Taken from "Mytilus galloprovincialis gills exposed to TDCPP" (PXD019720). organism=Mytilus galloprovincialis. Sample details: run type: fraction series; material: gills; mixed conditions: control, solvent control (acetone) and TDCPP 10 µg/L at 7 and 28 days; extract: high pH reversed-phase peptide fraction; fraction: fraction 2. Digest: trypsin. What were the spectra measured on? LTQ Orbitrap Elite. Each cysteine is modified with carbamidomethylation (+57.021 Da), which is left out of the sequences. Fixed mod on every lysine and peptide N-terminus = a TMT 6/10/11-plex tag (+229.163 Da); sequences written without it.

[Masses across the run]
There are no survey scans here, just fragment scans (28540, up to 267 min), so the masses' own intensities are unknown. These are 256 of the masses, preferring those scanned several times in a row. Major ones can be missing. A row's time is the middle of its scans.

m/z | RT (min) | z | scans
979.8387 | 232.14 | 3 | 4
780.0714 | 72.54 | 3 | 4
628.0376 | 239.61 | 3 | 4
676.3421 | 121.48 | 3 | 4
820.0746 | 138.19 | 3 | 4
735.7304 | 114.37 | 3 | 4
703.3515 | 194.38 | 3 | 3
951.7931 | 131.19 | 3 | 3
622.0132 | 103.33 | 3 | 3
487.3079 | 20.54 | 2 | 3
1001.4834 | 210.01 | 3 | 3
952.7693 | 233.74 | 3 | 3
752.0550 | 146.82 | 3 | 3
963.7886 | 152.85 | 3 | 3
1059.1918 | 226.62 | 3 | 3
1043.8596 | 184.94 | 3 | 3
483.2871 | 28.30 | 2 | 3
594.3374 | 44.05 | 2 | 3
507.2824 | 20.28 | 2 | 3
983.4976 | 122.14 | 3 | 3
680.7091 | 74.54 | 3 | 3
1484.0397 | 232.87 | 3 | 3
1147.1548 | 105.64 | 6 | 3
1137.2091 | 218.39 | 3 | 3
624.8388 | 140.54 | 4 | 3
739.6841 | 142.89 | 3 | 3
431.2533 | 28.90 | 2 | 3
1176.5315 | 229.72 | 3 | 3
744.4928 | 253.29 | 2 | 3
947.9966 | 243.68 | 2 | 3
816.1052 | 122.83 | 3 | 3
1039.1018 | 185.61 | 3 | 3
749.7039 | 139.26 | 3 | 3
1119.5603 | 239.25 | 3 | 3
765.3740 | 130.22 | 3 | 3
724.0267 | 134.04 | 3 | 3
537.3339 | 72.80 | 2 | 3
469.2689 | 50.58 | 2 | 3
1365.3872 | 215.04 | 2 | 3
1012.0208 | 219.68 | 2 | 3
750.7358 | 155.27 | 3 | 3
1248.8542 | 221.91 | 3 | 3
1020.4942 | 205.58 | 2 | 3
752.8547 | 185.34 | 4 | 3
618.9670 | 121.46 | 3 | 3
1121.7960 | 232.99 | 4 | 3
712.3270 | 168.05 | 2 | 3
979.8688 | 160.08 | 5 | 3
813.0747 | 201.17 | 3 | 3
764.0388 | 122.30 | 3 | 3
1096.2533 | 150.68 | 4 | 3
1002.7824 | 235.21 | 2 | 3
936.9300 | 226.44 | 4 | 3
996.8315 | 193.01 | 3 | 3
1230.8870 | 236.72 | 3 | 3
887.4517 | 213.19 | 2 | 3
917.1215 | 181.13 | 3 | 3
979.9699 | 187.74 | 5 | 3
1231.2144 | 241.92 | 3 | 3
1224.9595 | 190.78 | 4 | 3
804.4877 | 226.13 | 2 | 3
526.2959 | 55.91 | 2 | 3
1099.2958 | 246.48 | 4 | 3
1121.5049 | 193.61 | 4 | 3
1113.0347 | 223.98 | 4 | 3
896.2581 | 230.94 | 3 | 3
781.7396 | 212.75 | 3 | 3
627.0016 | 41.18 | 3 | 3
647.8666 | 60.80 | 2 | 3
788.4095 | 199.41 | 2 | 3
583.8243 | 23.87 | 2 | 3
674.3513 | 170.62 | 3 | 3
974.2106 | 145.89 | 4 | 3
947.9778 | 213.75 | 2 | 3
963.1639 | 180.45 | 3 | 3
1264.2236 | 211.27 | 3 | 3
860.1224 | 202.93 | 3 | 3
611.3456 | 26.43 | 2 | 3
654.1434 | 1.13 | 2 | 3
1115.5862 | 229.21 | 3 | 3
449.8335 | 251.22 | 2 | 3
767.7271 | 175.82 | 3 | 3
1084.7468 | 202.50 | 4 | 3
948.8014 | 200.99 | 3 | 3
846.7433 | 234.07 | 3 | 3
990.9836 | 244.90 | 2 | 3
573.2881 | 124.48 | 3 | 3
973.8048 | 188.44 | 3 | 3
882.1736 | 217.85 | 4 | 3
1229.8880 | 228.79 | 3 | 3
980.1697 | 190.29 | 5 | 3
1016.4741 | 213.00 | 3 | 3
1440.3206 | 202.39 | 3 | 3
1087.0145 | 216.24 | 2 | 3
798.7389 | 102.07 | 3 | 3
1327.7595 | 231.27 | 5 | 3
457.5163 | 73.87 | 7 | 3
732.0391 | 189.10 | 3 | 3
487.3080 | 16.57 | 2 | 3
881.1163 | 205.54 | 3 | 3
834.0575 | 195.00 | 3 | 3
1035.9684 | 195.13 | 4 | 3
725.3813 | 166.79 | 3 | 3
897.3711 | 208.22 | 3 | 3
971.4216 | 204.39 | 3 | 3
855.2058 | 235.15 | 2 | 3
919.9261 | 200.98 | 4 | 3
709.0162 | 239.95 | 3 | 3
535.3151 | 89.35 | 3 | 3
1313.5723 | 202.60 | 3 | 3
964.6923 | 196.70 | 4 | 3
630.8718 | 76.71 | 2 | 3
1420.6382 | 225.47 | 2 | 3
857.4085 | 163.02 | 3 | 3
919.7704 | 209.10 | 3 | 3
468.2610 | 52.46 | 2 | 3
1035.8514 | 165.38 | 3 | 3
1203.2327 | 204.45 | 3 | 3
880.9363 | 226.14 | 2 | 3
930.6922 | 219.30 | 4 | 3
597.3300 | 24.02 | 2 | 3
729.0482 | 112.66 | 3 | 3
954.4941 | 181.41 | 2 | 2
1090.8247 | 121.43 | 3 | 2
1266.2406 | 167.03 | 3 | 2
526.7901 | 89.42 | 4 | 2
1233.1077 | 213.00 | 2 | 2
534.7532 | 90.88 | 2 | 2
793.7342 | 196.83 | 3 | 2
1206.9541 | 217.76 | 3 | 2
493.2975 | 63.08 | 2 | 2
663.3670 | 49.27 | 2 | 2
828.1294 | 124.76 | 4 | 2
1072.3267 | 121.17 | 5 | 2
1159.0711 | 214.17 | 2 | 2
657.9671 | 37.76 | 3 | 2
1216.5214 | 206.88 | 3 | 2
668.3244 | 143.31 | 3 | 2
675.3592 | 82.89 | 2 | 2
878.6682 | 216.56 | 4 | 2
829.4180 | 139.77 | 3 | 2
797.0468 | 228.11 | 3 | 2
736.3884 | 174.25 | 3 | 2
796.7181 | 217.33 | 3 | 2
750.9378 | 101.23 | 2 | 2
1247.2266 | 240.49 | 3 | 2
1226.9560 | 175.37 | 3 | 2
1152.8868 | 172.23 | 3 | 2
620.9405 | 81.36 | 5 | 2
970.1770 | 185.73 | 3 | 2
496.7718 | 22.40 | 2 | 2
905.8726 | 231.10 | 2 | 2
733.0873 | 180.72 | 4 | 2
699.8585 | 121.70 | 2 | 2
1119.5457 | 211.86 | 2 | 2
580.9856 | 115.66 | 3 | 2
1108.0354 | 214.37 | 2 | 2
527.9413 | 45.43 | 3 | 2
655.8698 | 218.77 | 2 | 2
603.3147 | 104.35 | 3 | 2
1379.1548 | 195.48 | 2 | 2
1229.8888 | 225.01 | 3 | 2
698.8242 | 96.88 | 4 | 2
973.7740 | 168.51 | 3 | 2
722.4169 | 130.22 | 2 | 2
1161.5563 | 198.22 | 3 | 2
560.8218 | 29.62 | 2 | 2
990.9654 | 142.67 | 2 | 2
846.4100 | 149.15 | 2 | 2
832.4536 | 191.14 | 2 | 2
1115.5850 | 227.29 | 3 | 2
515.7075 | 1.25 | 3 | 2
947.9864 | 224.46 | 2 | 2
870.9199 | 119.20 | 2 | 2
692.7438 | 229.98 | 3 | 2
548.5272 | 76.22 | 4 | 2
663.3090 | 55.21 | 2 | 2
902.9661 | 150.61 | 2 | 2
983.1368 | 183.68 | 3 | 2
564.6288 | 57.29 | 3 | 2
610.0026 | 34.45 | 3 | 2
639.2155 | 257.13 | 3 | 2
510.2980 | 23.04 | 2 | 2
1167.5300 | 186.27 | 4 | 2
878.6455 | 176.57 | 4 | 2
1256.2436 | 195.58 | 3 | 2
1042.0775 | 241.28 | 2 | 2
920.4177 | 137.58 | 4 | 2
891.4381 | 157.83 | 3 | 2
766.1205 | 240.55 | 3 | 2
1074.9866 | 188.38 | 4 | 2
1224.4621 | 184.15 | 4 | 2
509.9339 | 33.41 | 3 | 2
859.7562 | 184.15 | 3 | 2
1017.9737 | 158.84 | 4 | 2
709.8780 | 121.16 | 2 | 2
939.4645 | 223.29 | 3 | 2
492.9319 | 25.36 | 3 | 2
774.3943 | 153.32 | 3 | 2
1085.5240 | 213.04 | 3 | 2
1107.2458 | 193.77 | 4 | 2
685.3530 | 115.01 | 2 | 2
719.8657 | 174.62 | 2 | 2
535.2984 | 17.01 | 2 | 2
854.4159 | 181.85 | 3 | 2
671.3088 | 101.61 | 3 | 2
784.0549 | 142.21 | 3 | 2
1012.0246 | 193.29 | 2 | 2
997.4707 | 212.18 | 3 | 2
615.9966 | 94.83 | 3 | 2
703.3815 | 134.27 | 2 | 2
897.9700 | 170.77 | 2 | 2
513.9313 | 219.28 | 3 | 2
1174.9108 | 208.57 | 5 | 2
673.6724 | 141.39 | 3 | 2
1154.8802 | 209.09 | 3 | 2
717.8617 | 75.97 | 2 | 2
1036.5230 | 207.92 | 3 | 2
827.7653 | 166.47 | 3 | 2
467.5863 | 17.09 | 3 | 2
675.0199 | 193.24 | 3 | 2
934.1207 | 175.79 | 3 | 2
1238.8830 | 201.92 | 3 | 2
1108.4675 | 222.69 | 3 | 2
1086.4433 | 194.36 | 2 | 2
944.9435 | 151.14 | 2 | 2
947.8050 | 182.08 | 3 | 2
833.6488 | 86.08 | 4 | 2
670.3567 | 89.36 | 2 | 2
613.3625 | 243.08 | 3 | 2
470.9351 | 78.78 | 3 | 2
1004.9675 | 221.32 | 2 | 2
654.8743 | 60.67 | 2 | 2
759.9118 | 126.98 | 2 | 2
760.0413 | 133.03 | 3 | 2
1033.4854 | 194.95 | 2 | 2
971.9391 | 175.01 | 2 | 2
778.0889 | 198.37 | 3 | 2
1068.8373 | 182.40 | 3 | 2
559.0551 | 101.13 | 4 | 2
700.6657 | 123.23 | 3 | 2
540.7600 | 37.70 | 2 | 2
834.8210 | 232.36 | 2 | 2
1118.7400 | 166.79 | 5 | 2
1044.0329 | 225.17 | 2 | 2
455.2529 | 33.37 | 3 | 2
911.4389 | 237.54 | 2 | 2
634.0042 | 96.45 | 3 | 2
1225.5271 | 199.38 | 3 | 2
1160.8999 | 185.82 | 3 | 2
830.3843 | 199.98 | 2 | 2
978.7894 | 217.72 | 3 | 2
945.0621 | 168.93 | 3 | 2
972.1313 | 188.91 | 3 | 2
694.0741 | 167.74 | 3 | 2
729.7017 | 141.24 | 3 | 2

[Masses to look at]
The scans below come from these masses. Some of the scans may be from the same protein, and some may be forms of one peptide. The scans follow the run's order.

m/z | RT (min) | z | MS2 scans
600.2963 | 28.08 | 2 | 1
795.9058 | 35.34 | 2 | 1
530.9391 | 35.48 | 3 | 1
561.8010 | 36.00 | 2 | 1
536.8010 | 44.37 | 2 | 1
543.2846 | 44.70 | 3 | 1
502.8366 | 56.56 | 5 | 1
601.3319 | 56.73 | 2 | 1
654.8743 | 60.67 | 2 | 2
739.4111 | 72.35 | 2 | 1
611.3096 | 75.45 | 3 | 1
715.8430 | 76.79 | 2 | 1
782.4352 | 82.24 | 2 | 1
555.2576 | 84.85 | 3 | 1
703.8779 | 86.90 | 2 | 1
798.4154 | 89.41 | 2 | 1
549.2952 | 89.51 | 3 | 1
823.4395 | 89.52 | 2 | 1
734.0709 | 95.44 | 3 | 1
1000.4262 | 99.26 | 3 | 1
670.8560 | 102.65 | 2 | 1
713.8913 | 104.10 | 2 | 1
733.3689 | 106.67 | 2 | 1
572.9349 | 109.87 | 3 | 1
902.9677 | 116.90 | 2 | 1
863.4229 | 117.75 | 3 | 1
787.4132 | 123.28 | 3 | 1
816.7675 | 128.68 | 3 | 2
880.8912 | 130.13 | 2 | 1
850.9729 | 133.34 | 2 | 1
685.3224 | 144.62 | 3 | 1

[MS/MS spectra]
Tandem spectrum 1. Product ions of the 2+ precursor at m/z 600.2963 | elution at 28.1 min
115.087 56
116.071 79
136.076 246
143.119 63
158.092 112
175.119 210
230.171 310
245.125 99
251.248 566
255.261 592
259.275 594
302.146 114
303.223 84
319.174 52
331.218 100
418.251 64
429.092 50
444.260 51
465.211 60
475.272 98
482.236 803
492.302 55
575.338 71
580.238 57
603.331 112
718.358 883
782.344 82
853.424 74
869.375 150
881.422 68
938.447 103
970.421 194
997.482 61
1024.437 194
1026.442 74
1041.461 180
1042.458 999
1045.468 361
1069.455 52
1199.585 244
Matched peaks: y1 +R at 175.119; y3 +GS at 319.174; y4 +Y at 482.236; y7 +GQD at 782.344; y8 +S at 869.375; b1 +T at 331.218; b2 +S at 418.251; b3 +G at 475.272; b4 +Q at 603.331; b5 +D at 718.358; b6 +Y at 881.422; b7 +G at 938.447; y1-NH3 at 158.092; y2-NH3 at 245.125; y3-NH3 at 302.146; y4-NH3 at 465.211; y5-NH3 at 580.238; a1 at 303.223; a4 at 575.338; a6 at 853.424; prec at 1199.585; immonium Y at 136.076; tag ion at 230.171
Likeliest peptide: TSGQDYGSR
Estimated confidence: almost certain, 99%

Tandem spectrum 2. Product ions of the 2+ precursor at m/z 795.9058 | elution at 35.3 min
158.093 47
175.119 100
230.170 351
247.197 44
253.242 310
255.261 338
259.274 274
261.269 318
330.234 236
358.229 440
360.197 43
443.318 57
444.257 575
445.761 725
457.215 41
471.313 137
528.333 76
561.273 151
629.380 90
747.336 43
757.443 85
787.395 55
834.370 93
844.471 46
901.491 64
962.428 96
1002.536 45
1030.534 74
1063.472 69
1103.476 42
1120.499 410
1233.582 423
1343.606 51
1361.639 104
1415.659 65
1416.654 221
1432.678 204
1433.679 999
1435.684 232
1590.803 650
Matched peaks: y1 +R at 175.119; y3 +QG at 360.197; y5 +SN at 561.273; y7 +GE at 747.336; y8 +S at 834.370; y9 +Q at 962.428; y10 +T at 1063.472; y11 +G at 1120.499; y12 +I at 1233.582; b1 +Q at 358.229; b2 +I at 471.313; b3 +G at 528.333; b4 +T at 629.380; b5 +Q at 757.443; b6 +S at 844.471; b7 +G at 901.491; b8 +E at 1030.534; y1-NH3 at 158.093; y4-NH3 at 457.215; y11-NH3 at 1103.476; a1 at 330.234; a2 at 443.318; a8 at 1002.536; prec-NH3 2+ at 787.395; prec at 1590.803; tag ion at 230.170
Likeliest peptide: QIGTQSGESNQGR
Estimated confidence: almost certain, 99%

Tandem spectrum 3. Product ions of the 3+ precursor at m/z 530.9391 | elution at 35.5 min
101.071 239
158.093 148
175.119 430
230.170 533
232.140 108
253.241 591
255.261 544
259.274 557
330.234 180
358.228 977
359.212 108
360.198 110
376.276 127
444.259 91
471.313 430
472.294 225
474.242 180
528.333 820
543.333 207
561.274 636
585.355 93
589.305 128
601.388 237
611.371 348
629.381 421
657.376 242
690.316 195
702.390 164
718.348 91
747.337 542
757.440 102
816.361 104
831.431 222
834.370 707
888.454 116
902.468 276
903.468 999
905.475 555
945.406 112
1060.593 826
Same neutral mass as scan 2, at another charge and at about the same time. Shared peaks include scan 2's b3, b4, b5, y1, y3, y5, y7 and y8.
Matched peaks: y1 +R at 175.119; y2 +G at 232.140; y3 +Q at 360.198; y4 +N at 474.242; y5 +S at 561.274; y6 +E at 690.316; y7 +G at 747.337; y8 +S at 834.370; b1 +Q at 358.228; b2 +I at 471.313; b3 +G at 528.333; b4 +T at 629.381; b5 +Q at 757.440; y1-NH3 at 158.093; y8-H2O at 816.361; y9-NH3 at 945.406; b4-H2O at 611.371; a1 at 330.234; a4 at 601.388; immonium Q at 101.071; tag ion at 230.170
Likeliest peptide: QIGTQSGESNQGR
Estimated confidence: almost certain, 99%

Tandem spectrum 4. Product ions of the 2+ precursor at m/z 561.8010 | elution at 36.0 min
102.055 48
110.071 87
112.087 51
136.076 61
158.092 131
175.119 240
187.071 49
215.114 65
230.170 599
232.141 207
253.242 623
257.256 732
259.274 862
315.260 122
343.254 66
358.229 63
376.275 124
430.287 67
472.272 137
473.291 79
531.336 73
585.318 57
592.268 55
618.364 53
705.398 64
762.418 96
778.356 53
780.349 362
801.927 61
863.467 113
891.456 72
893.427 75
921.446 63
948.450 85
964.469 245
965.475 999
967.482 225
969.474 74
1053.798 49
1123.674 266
Matched peaks: y1 +R at 175.119; y2 +G at 232.141; y6 at 592.268; y8 +ST at 780.349; b1 +I at 343.254; b2 +S at 430.287; b3 +T at 531.336; b4 +S at 618.364; b5 +S at 705.398; b6 +G at 762.418; b7 +E at 891.456; y1-NH3 at 158.092; y2-NH3 at 215.114; a1 at 315.260; a7 at 863.467; immonium E at 102.055; immonium R-NH3 at 112.087; tag ion at 230.170
Likeliest peptide: ISTSSGEGR
Estimated confidence: almost certain, 99%

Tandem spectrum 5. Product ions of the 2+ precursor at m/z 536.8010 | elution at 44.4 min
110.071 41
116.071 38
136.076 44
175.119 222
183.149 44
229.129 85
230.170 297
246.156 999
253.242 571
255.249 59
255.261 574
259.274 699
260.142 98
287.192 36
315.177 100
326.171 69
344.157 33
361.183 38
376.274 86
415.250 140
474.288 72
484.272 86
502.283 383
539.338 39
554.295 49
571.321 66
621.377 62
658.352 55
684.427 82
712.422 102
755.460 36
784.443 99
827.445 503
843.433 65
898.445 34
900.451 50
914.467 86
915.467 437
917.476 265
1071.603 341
Matched peaks: y1 +R at 175.119; y2 +A at 246.156; y3 +D at 361.183; y5 +PI at 571.321; y6 +S at 658.352; b1 +G at 287.192; b2 +Q at 415.250; b3 +S at 502.283; b5 +PI at 712.422; b6 +D at 827.445; y2-NH3 at 229.129; y3-NH3 at 344.157; y5-NH3 at 554.295; b3-H2O at 484.272; a3 at 474.288; a5 at 684.427; internal-PID at 326.171; tag ion at 230.170
Likeliest peptide: GQSPIDAR
Estimated confidence: almost certain, 99%

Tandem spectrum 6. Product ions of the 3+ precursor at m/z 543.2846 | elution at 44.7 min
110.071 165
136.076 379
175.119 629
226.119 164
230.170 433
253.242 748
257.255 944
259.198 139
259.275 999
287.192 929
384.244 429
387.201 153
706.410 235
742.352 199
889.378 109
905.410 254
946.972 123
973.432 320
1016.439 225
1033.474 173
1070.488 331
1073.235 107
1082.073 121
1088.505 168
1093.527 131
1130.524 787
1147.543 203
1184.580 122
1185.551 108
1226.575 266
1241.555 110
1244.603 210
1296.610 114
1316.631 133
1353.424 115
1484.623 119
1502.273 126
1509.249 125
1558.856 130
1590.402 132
Matched peaks: y1 +R at 175.119; y3 +PD at 387.201; y9 at 1147.543; y10 +P at 1244.603; b1 +G at 287.192; b2 +P at 384.244; b5 +PPQ at 706.410; y6-NH3 at 742.352; y7-NH3 at 905.410; y8-NH3 at 1033.474; y9-NH3 at 1130.524; a1 at 259.198; internal-PQ at 226.119; immonium Y at 136.076; tag ion at 230.170
Likeliest peptide: GPPPQYSERPDR
Estimated confidence: almost certain, 99%

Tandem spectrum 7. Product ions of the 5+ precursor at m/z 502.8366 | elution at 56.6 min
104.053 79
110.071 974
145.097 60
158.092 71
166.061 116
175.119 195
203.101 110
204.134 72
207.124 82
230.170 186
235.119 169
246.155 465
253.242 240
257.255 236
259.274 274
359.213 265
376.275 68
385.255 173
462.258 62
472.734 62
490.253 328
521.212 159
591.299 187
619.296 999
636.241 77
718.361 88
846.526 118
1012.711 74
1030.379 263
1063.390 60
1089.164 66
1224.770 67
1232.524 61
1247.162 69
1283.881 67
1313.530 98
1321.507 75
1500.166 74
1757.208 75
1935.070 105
Matched peaks: y1 +R at 175.119; y2 +A at 246.155; y4 +CD at 521.212; y5 +D at 636.241; y8 +PCH at 1030.379; b1 +E at 359.213; b2 +M at 490.253; b3 +E at 619.296; b4 +V at 718.361; y1-NH3 at 158.092; a2 at 462.258; a3 at 591.299; internal-PH-CO at 207.124; internal-PH at 235.119; immonium M at 104.053; immonium H at 110.071; tag ion at 230.170
Likeliest peptide: EMEVPHTATVRPCHDCDAR
Estimated confidence: almost certain, 99%

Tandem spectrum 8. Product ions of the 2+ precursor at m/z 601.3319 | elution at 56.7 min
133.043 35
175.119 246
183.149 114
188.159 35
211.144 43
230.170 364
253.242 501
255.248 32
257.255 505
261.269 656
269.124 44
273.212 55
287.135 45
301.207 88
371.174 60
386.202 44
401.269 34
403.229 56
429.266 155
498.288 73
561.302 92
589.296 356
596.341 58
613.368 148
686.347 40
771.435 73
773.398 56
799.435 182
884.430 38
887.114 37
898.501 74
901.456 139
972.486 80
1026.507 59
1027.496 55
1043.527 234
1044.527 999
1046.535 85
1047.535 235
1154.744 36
Matched peaks: y1 +R at 175.119; y3 +VE at 403.229; y5 +PI at 613.368; y6 +C at 773.398; y7 +Q at 901.456; b1 +A at 301.207; b2 +Q at 429.266; b3 +C at 589.296; b4 +P at 686.347; b5 +I at 799.435; b6 +V at 898.501; y2-NH3 at 287.135; y3-NH3 at 386.202; y5-NH3 at 596.341; y7-NH3 at 884.430; a1 at 273.212; a2 at 401.269; a3 at 561.302; a5 at 771.435; internal-CPI at 371.174; immonium C(cam) at 133.043; tag ion at 230.170
Likeliest peptide: AQCPIVER
Estimated confidence: almost certain, 99%

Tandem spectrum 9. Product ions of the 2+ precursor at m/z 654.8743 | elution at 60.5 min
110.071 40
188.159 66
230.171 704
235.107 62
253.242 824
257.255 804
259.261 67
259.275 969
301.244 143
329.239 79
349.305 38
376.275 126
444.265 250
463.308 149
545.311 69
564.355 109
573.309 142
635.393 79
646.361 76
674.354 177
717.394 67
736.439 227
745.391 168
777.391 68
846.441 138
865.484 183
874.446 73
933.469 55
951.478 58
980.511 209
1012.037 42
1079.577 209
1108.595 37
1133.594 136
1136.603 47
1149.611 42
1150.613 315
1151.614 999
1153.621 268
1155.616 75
Matched peaks: y1 +K at 376.275; y2 +S at 463.308; y3 +T at 564.355; y4 +A at 635.393; y5 +T at 736.439; y6 +E at 865.484; y7 +D at 980.511; b1 +V at 329.239; b2 +D at 444.265; b3 +E at 573.309; b4 +T at 674.354; b5 +A at 745.391; b6 +T at 846.441; b7 +S at 933.469; a1 at 301.244; a3 at 545.311; a5 at 717.394; prec-NH3 2+ at 646.361; tag ion at 230.171
Likeliest peptide: VDETATSK
Estimated confidence: almost certain, 99%

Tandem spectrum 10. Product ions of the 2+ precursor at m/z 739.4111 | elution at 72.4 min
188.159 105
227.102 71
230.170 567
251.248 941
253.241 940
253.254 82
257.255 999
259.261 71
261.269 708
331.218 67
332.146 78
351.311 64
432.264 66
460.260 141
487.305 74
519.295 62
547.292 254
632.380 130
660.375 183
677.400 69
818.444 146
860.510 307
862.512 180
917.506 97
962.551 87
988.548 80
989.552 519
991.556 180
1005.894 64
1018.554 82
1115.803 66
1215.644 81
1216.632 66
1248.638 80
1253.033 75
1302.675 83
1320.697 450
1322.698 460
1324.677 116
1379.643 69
Matched peaks: y3 +PES at 332.146; y5 +KE at 818.444; y7 +SI at 1018.554; b1 +T at 331.218; b2 +E at 460.260; b3 +S at 547.292; b4 +I at 660.375; a2 at 432.264; a3 at 519.295; a4 at 632.380; tag ion at 230.170
Likeliest peptide: TESIKEPES
Estimated confidence: about even, 55%

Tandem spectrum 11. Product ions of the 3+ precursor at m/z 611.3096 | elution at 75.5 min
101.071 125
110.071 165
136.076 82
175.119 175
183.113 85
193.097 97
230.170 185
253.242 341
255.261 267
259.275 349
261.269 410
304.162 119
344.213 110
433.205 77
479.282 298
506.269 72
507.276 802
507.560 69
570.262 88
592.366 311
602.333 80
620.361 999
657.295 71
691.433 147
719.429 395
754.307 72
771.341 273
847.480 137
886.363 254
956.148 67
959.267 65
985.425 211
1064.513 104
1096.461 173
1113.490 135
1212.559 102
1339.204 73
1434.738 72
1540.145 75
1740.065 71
Matched peaks: y1 +R at 175.119; y2 +E at 304.162; y3 +E at 433.205; y4 +H at 570.262; y5 +S at 657.295; y6 +N at 771.341; y7 +D at 886.363; y8 +V at 985.425; y9 +Q at 1113.490; y10 +V at 1212.559; b2 +GG at 344.213; b3 +Y at 507.276; b4 +L at 620.361; b5 +V at 719.429; b6 +Q at 847.480; y6-NH3 at 754.307; y9-NH3 at 1096.461; a3 at 479.282; a4 at 592.366; a5 at 691.433; immonium Q at 101.071; immonium H at 110.071; immonium Y at 136.076; tag ion at 230.170
Likeliest peptide: GGYLVQVDNSHEER
Estimated confidence: almost certain, 99%

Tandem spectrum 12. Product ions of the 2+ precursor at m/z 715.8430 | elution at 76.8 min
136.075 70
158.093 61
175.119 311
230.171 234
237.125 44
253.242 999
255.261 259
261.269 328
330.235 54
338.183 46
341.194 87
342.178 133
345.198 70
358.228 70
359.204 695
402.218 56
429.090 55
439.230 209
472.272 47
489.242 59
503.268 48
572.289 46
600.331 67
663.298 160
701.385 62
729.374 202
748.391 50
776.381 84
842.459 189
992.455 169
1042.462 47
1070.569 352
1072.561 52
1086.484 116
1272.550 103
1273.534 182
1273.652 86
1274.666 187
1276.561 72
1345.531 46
Matched peaks: y1 +R at 175.119; y2 +Y at 338.183; y3 +T at 439.230; y9 at 1086.484; b1 +D at 345.198; b2 +G at 402.218; b3 +T at 503.268; b4 +C at 663.298; b5 +I at 776.381; b7 +TD at 992.455; y1-NH3 at 158.093; a5 at 748.391; immonium Y at 136.075; tag ion at 230.171
Likeliest peptide: DGTCITDTYR
Estimated confidence: almost certain, 99%

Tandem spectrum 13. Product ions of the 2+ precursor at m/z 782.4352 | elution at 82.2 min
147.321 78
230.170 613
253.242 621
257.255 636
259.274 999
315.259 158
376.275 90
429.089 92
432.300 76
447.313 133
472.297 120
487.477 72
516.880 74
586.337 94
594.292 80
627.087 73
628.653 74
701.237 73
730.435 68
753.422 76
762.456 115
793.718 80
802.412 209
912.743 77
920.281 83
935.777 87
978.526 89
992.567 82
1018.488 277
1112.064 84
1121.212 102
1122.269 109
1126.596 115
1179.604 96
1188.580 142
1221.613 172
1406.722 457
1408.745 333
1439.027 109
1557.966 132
Matched peaks: y1 +K at 376.275; y2 +A at 447.313; y5 +SEV at 762.456; y7 +TD at 978.526; y9 +EN at 1221.613; b2 +IE at 472.297; b3 +N at 586.337; b5 +TD at 802.412; b7 +SE at 1018.488; b9 +VA at 1188.580; a1 at 315.259; tag ion at 230.170
Likeliest peptide: IENTDSEVAK
Estimated confidence: almost certain, 99%

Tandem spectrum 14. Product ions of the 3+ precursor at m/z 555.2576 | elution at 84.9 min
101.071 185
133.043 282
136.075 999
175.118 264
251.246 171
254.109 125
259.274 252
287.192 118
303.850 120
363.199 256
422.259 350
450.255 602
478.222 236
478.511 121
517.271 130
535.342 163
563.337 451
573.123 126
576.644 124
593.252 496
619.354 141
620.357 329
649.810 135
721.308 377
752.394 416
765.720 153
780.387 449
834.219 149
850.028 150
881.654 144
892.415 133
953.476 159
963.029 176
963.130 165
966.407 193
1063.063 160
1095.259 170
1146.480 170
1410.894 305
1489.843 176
Matched peaks: y1 +R at 175.118; y3 +ST at 363.199; y4 +D at 478.222; y5 +D at 593.252; y6 +Q at 721.308; b1 +G at 287.192; b2 +Y at 450.255; b3 +I at 563.337; b4 +G at 620.357; b5 +C at 780.387; a2 at 422.259; a3 at 535.342; a5 at 752.394; immonium Q at 101.071; immonium C(cam) at 133.043; immonium Y at 136.075
Likeliest peptide: GYIGCYQDDSTR
Estimated confidence: almost certain, 99%

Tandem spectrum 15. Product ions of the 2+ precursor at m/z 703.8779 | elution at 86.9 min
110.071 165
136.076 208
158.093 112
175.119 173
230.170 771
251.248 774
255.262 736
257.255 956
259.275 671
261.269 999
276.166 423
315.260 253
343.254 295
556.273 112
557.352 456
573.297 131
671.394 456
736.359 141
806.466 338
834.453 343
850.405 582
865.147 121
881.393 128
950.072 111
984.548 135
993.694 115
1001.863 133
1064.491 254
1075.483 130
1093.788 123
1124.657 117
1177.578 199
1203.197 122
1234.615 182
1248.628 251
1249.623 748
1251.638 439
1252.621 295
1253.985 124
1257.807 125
Matched peaks: y1 +R at 175.119; y2 +T at 276.166; y5 +PAE at 573.297; y6 +Y at 736.359; y7 +N at 850.405; y9 +VD at 1064.491; b1 +I at 343.254; b3 +VD at 557.352; b4 +N at 671.394; b5 +Y at 834.453; y1-NH3 at 158.093; y5-NH3 at 556.273; b7-H2O at 984.548; a1 at 315.260; a5 at 806.466; immonium Y at 136.076; tag ion at 230.170
Likeliest peptide: IVDNYPAETR
Estimated confidence: almost certain, 99%

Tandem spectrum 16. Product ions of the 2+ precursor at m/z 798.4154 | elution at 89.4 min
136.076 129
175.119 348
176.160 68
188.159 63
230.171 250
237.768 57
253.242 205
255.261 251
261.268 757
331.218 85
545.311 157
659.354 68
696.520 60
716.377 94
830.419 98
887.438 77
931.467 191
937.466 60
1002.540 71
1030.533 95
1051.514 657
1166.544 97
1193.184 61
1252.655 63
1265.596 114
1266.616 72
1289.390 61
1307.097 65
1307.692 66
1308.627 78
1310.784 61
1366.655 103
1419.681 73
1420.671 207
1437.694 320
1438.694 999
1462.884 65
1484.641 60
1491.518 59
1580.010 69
Matched peaks: y1 +R at 175.119; y8 at 937.466; y10 +GG at 1051.514; y11 +D at 1166.544; b1 +T at 331.218; b3 +VD at 545.311; b5 +GG at 659.354; b6 +G at 716.377; b7 +N at 830.419; b8 +T at 931.467; b9 +V at 1030.533; a9 at 1002.540; immonium Y at 136.076; tag ion at 230.171
Likeliest peptide: TVDGGGNTVYLDR
Estimated confidence: almost certain, 99%

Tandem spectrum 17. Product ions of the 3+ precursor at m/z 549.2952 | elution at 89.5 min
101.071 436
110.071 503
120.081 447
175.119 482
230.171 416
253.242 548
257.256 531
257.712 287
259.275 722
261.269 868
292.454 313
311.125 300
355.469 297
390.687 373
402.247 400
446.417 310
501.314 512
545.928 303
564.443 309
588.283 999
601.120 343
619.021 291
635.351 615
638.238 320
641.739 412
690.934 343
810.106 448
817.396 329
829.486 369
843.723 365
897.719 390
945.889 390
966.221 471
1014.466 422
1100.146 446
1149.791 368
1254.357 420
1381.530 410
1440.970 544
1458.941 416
Matched peaks: y1 +R at 175.119; y4 +GGL at 402.247; y5 +V at 501.314; y8 +SQI at 829.486; b3 +DNE at 588.283; b5 +TQ at 817.396; b7-H2O at 1014.466; immonium Q at 101.071; tag ion at 230.171
Likeliest peptide: DNETQSQIVGGLR
Estimated confidence: highly likely, 90%

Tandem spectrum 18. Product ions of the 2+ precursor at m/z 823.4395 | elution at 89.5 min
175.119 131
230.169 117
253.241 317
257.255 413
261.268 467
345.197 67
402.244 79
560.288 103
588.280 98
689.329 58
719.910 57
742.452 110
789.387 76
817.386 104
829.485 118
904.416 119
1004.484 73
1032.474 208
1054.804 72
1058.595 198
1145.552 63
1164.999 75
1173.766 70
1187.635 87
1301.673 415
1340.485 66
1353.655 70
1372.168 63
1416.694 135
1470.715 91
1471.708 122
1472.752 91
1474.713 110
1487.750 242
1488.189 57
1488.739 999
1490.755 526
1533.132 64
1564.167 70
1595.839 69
The same neutral mass as scan 17, in a different charge state and at about the same time. Recurring here: scan 17's b3, b5, y1, y4 and y8.
Matched peaks: y1 +R at 175.119; y4 +GGL at 402.244; y7 +QIV at 742.452; y8 +S at 829.485; y10 +TQ at 1058.595; y11 +E at 1187.635; b1 +D at 345.197; b3 +NE at 588.280; b4 +T at 689.329; b5 +Q at 817.386; b6 +S at 904.416; b7 +Q at 1032.474; b8 +I at 1145.552; a3 at 560.288; a5 at 789.387; a7 at 1004.484; tag ion at 230.169
Likeliest peptide: DNETQSQIVGGLR
Estimated confidence: almost certain, 99%

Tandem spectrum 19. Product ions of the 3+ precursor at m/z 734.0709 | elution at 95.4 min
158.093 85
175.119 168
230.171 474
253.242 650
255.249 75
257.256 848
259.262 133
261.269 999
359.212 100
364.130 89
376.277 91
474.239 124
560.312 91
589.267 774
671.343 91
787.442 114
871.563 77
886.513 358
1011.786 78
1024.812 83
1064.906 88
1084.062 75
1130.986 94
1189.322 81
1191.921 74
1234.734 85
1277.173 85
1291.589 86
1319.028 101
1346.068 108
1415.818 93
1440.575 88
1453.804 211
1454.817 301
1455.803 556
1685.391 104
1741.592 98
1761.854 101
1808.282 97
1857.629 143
Matched peaks: y1 +R at 175.119; y5 at 560.312; y7 +VQ at 787.442; y8 +V at 886.513; y11 +GKD at 1415.818; b1 +E at 359.212; b2 +D at 474.239; b3 +D at 589.267; y1-NH3 at 158.093; y6-NH3 at 671.343; tag ion at 230.171
Likeliest peptide: EDDPVGKDVVQVQASR
Estimated confidence: almost certain, 99%

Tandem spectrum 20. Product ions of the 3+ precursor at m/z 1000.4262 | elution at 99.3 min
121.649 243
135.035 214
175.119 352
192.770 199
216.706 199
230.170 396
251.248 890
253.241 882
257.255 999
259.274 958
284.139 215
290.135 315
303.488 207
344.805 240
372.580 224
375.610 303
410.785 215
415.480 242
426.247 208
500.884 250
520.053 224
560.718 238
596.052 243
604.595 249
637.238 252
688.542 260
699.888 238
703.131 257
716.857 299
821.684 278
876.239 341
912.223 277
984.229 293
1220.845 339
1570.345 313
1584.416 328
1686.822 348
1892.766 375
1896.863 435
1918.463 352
Matched peaks: nothing assigned
Likeliest peptide: not identified

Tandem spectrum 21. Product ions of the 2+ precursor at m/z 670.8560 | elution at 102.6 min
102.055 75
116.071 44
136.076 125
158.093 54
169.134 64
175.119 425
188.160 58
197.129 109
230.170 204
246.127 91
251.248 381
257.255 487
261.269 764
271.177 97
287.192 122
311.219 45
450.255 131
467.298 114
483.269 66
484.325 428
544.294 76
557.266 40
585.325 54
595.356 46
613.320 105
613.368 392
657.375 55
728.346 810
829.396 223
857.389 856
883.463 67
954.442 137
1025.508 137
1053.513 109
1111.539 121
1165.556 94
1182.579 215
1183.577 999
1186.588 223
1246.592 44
Matched peaks: y1 +R at 175.119; y4 +PVL at 484.325; y5 +E at 613.368; b1 +G at 287.192; b2 +Y at 450.255; b3 +Y at 613.320; b4 +D at 728.346; b5 +E at 857.389; b6 +P at 954.442; b7 +V at 1053.513; y1-NH3 at 158.093; y2-NH3 at 271.177; y4-NH3 at 467.298; y5-H2O at 595.356; a3 at 585.325; a5 at 829.396; internal-PV-CO at 169.134; internal-PV at 197.129; immonium E at 102.055; immonium Y at 136.076; tag ion at 230.170
Likeliest peptide: GYYDEPVLR
Estimated confidence: almost certain, 99%

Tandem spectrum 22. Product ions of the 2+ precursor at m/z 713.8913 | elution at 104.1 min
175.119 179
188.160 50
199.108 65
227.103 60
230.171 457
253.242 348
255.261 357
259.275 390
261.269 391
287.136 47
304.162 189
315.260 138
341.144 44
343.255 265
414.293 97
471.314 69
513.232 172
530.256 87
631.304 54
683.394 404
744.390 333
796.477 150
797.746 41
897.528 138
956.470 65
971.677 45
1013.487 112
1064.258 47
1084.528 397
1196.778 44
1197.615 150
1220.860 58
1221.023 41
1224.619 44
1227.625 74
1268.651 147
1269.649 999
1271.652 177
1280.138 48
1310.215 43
Matched peaks: y1 +R at 175.119; y2 +E at 304.162; y4 +PE at 530.256; y5 +T at 631.304; y6 +L at 744.390; y8 +PD at 956.470; y9 +G at 1013.487; y10 +A at 1084.528; b1 +L at 343.255; b2 +A at 414.293; b3 +G at 471.314; b5 +PD at 683.394; b6 +L at 796.477; b7 +T at 897.528; y2-NH3 at 287.136; y4-NH3 at 513.232; a1 at 315.260; internal-TP at 199.108; internal-PE at 227.103; internal-AGPD at 341.144; tag ion at 230.171
Likeliest peptide: LAGPDLTPEER
Estimated confidence: almost certain, 99%

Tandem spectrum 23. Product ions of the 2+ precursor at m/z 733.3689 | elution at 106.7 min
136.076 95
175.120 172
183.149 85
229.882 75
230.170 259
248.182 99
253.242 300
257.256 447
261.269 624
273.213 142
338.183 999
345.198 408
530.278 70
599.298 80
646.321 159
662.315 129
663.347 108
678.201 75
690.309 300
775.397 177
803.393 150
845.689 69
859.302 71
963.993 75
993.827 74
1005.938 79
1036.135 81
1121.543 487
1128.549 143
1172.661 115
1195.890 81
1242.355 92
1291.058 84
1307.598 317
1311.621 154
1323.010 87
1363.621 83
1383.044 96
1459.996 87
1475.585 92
Matched peaks: y1 +R at 175.120; y2 +Y at 338.183; y5 +PID at 663.347; y9 at 1121.543; b1 +N(deam) at 345.198; b3 +GQ at 530.278; b4 +C at 690.309; b5 +I at 803.393; b8 +PID at 1128.549; y5-NH3 at 646.321; a4 at 662.315; a5 at 775.397; immonium Y at 136.076; tag ion at 230.170
Likeliest peptide: N(deam)GQCIPIDYR
Estimated confidence: almost certain, 99%

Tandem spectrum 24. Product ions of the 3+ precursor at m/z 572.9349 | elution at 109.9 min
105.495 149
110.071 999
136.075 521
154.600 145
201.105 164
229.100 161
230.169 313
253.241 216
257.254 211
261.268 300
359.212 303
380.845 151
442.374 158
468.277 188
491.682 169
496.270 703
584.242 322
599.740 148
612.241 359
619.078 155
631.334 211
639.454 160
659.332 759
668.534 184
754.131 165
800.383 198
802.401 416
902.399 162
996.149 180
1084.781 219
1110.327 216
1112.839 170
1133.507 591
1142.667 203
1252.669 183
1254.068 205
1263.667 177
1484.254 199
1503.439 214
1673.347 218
Matched peaks: b1 +E at 359.212; b2 +H at 496.270; b3 +Y at 659.332; b7 at 1133.507; a2 at 468.277; a3 at 631.334; internal-PFDDH at 612.241; immonium H at 110.071; immonium Y at 136.075; tag ion at 230.169
Likeliest peptide: EHYPFDDHVPMT
Estimated confidence: highly likely, 90%

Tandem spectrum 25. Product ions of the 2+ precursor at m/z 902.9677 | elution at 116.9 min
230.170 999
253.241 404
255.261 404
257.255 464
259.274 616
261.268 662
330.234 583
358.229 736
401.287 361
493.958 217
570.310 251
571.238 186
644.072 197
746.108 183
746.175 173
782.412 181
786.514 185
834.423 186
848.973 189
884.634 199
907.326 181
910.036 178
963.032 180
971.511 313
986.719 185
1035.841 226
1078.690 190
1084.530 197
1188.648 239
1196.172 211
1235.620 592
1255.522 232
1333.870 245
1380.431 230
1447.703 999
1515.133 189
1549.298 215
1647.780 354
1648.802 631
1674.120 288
Matched peaks: y3 +ILR at 401.287; y8 at 971.511; y10 +YT at 1235.620; y12 +PD at 1447.703; b1 +Q at 358.229; b3 +PD at 570.310; b5 +YT at 834.423; a1 at 330.234; internal-PTEQD at 571.238; tag ion at 230.170
Likeliest peptide: QPDYTPTEQDILR
Estimated confidence: highly likely, 90%

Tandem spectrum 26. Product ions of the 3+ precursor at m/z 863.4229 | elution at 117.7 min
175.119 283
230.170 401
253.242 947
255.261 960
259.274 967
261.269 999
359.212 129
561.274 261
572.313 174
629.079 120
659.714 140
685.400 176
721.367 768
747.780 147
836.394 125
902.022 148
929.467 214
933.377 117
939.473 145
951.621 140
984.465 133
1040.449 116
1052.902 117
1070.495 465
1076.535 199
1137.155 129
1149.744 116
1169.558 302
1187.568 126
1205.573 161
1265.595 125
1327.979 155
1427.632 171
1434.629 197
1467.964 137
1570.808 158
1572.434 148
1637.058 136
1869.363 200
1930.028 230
Matched peaks: y1 +R at 175.119; y6 at 721.367; y7 +D at 836.394; y9 +SF at 1070.495; y10 +V at 1169.558; b1 +E at 359.212; b3 +SD at 561.274; tag ion at 230.170
Likeliest peptide: ESDKNEEEVSFDQMSSIR
Estimated confidence: highly likely, 90%

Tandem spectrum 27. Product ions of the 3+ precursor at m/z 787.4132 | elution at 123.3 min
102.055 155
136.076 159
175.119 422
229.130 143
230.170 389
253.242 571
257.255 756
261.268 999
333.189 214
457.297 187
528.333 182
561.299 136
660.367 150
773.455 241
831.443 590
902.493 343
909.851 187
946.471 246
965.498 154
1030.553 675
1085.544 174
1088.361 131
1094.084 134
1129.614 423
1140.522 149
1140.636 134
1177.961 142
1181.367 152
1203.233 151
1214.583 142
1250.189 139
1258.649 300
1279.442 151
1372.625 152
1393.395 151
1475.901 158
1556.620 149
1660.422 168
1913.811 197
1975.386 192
Matched peaks: y1 +R at 175.119; y3 +SA at 333.189; y5 +VE at 561.299; y6 +V at 660.367; y7 +L at 773.455; y8 +E at 902.493; y9 +Q at 1030.553; y10 +V at 1129.614; b3 +GVA at 457.297; b4 +A at 528.333; b7 +TSD at 831.443; b8 +D at 946.471; y2-NH3 at 229.130; b9-NH3 at 1085.544; b10-NH3 at 1214.583; immonium E at 102.055; tag ion at 230.170
Likeliest peptide: GVAATSDDREVQELVVESAR
Estimated confidence: almost certain, 99%

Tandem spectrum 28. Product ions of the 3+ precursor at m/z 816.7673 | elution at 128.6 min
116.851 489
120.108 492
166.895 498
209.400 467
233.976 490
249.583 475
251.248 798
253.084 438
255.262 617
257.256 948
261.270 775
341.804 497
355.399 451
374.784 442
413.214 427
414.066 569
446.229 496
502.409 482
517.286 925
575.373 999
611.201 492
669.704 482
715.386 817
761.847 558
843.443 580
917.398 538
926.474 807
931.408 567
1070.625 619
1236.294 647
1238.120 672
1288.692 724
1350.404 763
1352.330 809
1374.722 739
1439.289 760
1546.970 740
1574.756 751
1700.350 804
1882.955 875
Matched peaks: y3 +AQK at 575.373; b3 +SAE at 517.286; b5 +PT at 715.386; b6 +Q at 843.443; b7-H2O at 926.474
Likeliest peptide: SAEPTQTVVDLSSEEAAQK
Estimated confidence: about even, 60%

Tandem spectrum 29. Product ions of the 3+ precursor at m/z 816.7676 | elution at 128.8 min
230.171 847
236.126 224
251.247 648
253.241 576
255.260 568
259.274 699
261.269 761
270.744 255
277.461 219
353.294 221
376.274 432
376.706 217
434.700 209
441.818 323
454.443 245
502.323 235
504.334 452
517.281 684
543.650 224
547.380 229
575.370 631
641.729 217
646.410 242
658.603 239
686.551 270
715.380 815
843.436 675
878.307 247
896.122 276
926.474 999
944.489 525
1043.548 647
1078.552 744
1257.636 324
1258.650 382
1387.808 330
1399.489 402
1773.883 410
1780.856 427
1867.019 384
Matched peaks: y1 +K at 376.274; y2 +Q at 504.334; y3 +A at 575.370; y4 +A at 646.410; y8 at 1078.552; b3 +SAE at 517.281; b5 +PT at 715.380; b6 +Q at 843.436; b7 +T at 944.489; b8 +V at 1043.548; b10 +VD at 1257.636; b7-H2O at 926.474; tag ion at 230.171
Likeliest peptide: SAEPTQTVVDLSSEEAAQK
Estimated confidence: almost certain, 99%

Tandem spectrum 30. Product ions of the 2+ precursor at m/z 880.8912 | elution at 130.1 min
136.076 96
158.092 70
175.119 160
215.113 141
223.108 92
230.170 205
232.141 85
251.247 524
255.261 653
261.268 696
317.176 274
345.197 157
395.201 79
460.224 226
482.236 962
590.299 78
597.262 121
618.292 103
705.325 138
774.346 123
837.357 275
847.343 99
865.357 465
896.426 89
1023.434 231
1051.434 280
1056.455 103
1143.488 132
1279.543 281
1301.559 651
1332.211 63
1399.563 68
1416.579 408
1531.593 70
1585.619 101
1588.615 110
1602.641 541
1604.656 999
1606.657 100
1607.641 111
Matched peaks: y1 +R at 175.119; y2 +G at 232.141; y3 +Y at 395.201; y4 +S at 482.236; y5 +D at 597.262; y7 +WL at 896.426; y8 +C at 1056.455; y9 +S at 1143.488; y11 +GT at 1301.559; y12 +D at 1416.579; b1 +D at 345.197; b2 +D at 460.224; b4 +GT at 618.292; b5 +S at 705.325; b6 +C at 865.357; b7 +W at 1051.434; b9 +LD at 1279.543; y1-NH3 at 158.092; y2-NH3 at 215.113; y12-NH3 at 1399.563; b6-H2O at 847.343; a4 at 590.299; a6 at 837.357; a7 at 1023.434; immonium Y at 136.076; tag ion at 230.170
Likeliest peptide: DDGTSCWLDSYGR
Estimated confidence: almost certain, 99%

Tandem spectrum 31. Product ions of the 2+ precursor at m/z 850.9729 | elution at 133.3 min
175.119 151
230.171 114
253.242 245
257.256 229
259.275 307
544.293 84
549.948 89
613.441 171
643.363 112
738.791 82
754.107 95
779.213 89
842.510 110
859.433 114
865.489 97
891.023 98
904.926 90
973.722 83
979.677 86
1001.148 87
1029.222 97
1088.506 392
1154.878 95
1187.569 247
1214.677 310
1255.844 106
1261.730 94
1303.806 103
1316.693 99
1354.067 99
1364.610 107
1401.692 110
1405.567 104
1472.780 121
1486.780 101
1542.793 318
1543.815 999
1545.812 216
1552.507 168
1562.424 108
Matched peaks: y1 +R at 175.119; y5 at 613.441; y7 +ND at 842.510; y11 at 1214.677; b3 +EQG at 544.293; b4 +V at 643.363; b6 +TD at 859.433; b8 +ND at 1088.506; b9 +V at 1187.569; tag ion at 230.171
Likeliest peptide: EQGVTDNDVLLLR
Estimated confidence: almost certain, 99%

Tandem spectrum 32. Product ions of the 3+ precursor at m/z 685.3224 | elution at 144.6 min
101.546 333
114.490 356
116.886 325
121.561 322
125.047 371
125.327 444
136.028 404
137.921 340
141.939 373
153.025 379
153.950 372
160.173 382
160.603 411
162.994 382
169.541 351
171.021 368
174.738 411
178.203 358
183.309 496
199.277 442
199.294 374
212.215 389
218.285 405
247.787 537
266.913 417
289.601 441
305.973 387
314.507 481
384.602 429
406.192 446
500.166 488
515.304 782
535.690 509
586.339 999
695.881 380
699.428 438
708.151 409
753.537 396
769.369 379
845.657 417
Matched peaks: b3 +VGE at 515.304; b4 +A at 586.339; b5 +I at 699.428
Likeliest peptide: VGEAICTCGPDDDIFR
Estimated confidence: about even, 60%

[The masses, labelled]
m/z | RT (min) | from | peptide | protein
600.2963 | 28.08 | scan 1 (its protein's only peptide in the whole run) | TSGQDYGSR | CCHC-type domain-containing protein (A0A8B6CJR7) (rests on one peptide)
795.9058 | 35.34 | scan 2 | QIGTQSGESNQGR | LIM zinc-binding domain-containing protein (A0A8B6GV25)
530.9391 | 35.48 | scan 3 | QIGTQSGESNQGR | LIM zinc-binding domain-containing protein (A0A8B6GV25)
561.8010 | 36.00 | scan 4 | ISTSSGEGR | Guanine nucleotide-binding protein G(s) subunit alpha (A0A8B6HD95)
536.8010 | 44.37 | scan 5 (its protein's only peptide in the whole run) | GQSPIDAR | Uncharacterized protein (A0A8B6ECQ5) (rests on one peptide)
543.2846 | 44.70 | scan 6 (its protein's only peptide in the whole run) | GPPPQYSERPDR | Uncharacterized protein (A0A8B6HA86) (rests on one peptide)
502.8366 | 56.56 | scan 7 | EMEVPHTATVRPCHDCDAR | Uncharacterized protein (A0A3L5TT80)
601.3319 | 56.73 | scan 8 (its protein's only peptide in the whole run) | AQCPIVER | Small subunit ribosomal protein S5e (A0A8B6CES0) (rests on one peptide)
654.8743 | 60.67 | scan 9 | VDETATSK | Uncharacterized protein (A0A8B6CNY4)
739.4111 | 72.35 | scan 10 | TESIKEPES (uncertain) | Uncharacterized protein (A0A8B6BGA0), if the peptide is right
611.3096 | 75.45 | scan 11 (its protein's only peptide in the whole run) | GGYLVQVDNSHEER | C-type lectin domain-containing protein (A0A8B6CQV4) (rests on one peptide)
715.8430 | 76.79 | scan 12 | DGTCITDTYR | Heparan sulfate proteoglycan 2 (Perlecan) (A0A8B6H9R0)
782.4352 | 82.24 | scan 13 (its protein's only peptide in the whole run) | IENTDSEVAK | Protein kinase domain-containing protein (A0A8B6EB92) (rests on one peptide)
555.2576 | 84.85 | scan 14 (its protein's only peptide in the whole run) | GYIGCYQDDSTR | WSC domain-containing protein (A0A8B6CJD5) (rests on one peptide)
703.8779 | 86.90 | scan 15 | IVDNYPAETR | Uncharacterized protein (A0A8B6EXX3)
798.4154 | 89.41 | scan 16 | TVDGGGNTVYLDR | Uncharacterized protein (A0A8B6GHG6)
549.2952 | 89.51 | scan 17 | DNETQSQIVGGLR | Talin (A0A8B6F0P5)
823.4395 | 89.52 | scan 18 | DNETQSQIVGGLR | Talin (A0A8B6F0P5)
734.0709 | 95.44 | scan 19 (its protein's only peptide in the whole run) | EDDPVGKDVVQVQASR | Protocadherin Fat 4 (A0A8B6CNR6) (rests on one peptide)
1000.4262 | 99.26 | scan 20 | unlabelled | -
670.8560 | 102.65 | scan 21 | GYYDEPVLR | Heparan sulfate proteoglycan 2 (Perlecan) (A0A8B6H9R0)
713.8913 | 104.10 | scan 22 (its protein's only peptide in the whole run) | LAGPDLTPEER | RNA-binding protein 39 (A0A8B6GHX5) (rests on one peptide)
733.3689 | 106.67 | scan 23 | N(deam)GQCIPIDYR | Heparan sulfate proteoglycan 2 (Perlecan) (A0A8B6H9R0)
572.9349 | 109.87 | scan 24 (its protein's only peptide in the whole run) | EHYPFDDHVPMT | 2-oxoisovalerate dehydrogenase subunit alpha (A0A8B6FVV4) (rests on one peptide)
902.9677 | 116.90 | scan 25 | QPDYTPTEQDILR | Guanine nucleotide-binding protein G(s) subunit alpha (A0A8B6HD95)
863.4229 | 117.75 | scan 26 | ESDKNEEEVSFDQMSSIR | LIM zinc-binding domain-containing protein (A0A8B6GV25)
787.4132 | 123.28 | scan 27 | GVAATSDDREVQELVVESAR | Talin (A0A8B6F0P5)
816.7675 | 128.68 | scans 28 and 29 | SAEPTQTVVDLSSEEAAQK | Uncharacterized protein (A0A8B6CNY4)
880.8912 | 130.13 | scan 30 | DDGTSCWLDSYGR | Uncharacterized protein (A0A8B6CMI3)
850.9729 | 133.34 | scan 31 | EQGVTDNDVLLLR | Talin (A0A8B6F0P5)
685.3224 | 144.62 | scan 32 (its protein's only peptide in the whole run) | VGEAICTCGPDDDIFR (uncertain) | NADH dehydrogenase [ubiquinone] 1 alpha subcomplex subunit 6 (A0A8B6BYB8), if the peptide is right (rests on one peptide)

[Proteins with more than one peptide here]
- Scans 2, 3 and 26: 2 peptides of LIM zinc-binding domain-containing protein (MGAL_10B005440, A0A8B6GV25). These scans cover residues 27-44 and 193-205 of its 700 residues.
- Scans 4 and 25: 2 peptides of Guanine nucleotide-binding protein G(s) subunit alpha (MGAL_10B058888, A0A8B6HD95). These scans cover residues 173-185 and 334-342 of its 380 residues.
- Scans 9 and 29: 2 peptides of Uncharacterized protein (MGAL_10B038214, A0A8B6CNY4). These scans cover residues 319-337 and 454-461 of its 1271 residues. Scan 28 may belong here too.
- Scans 12, 21 and 23: 3 peptides of Heparan sulfate proteoglycan 2 (Perlecan) (MGAL_10B082162, A0A8B6H9R0). These scans cover residues 154-162, 699-708 and 947-956 of its 2284 residues.
- Scans 17, 18, 27 and 31: 3 peptides of Talin (MGAL_10B081162, A0A8B6F0P5). These scans cover residues 185-197, 1150-1169 and 1307-1319 of its 1510 residues.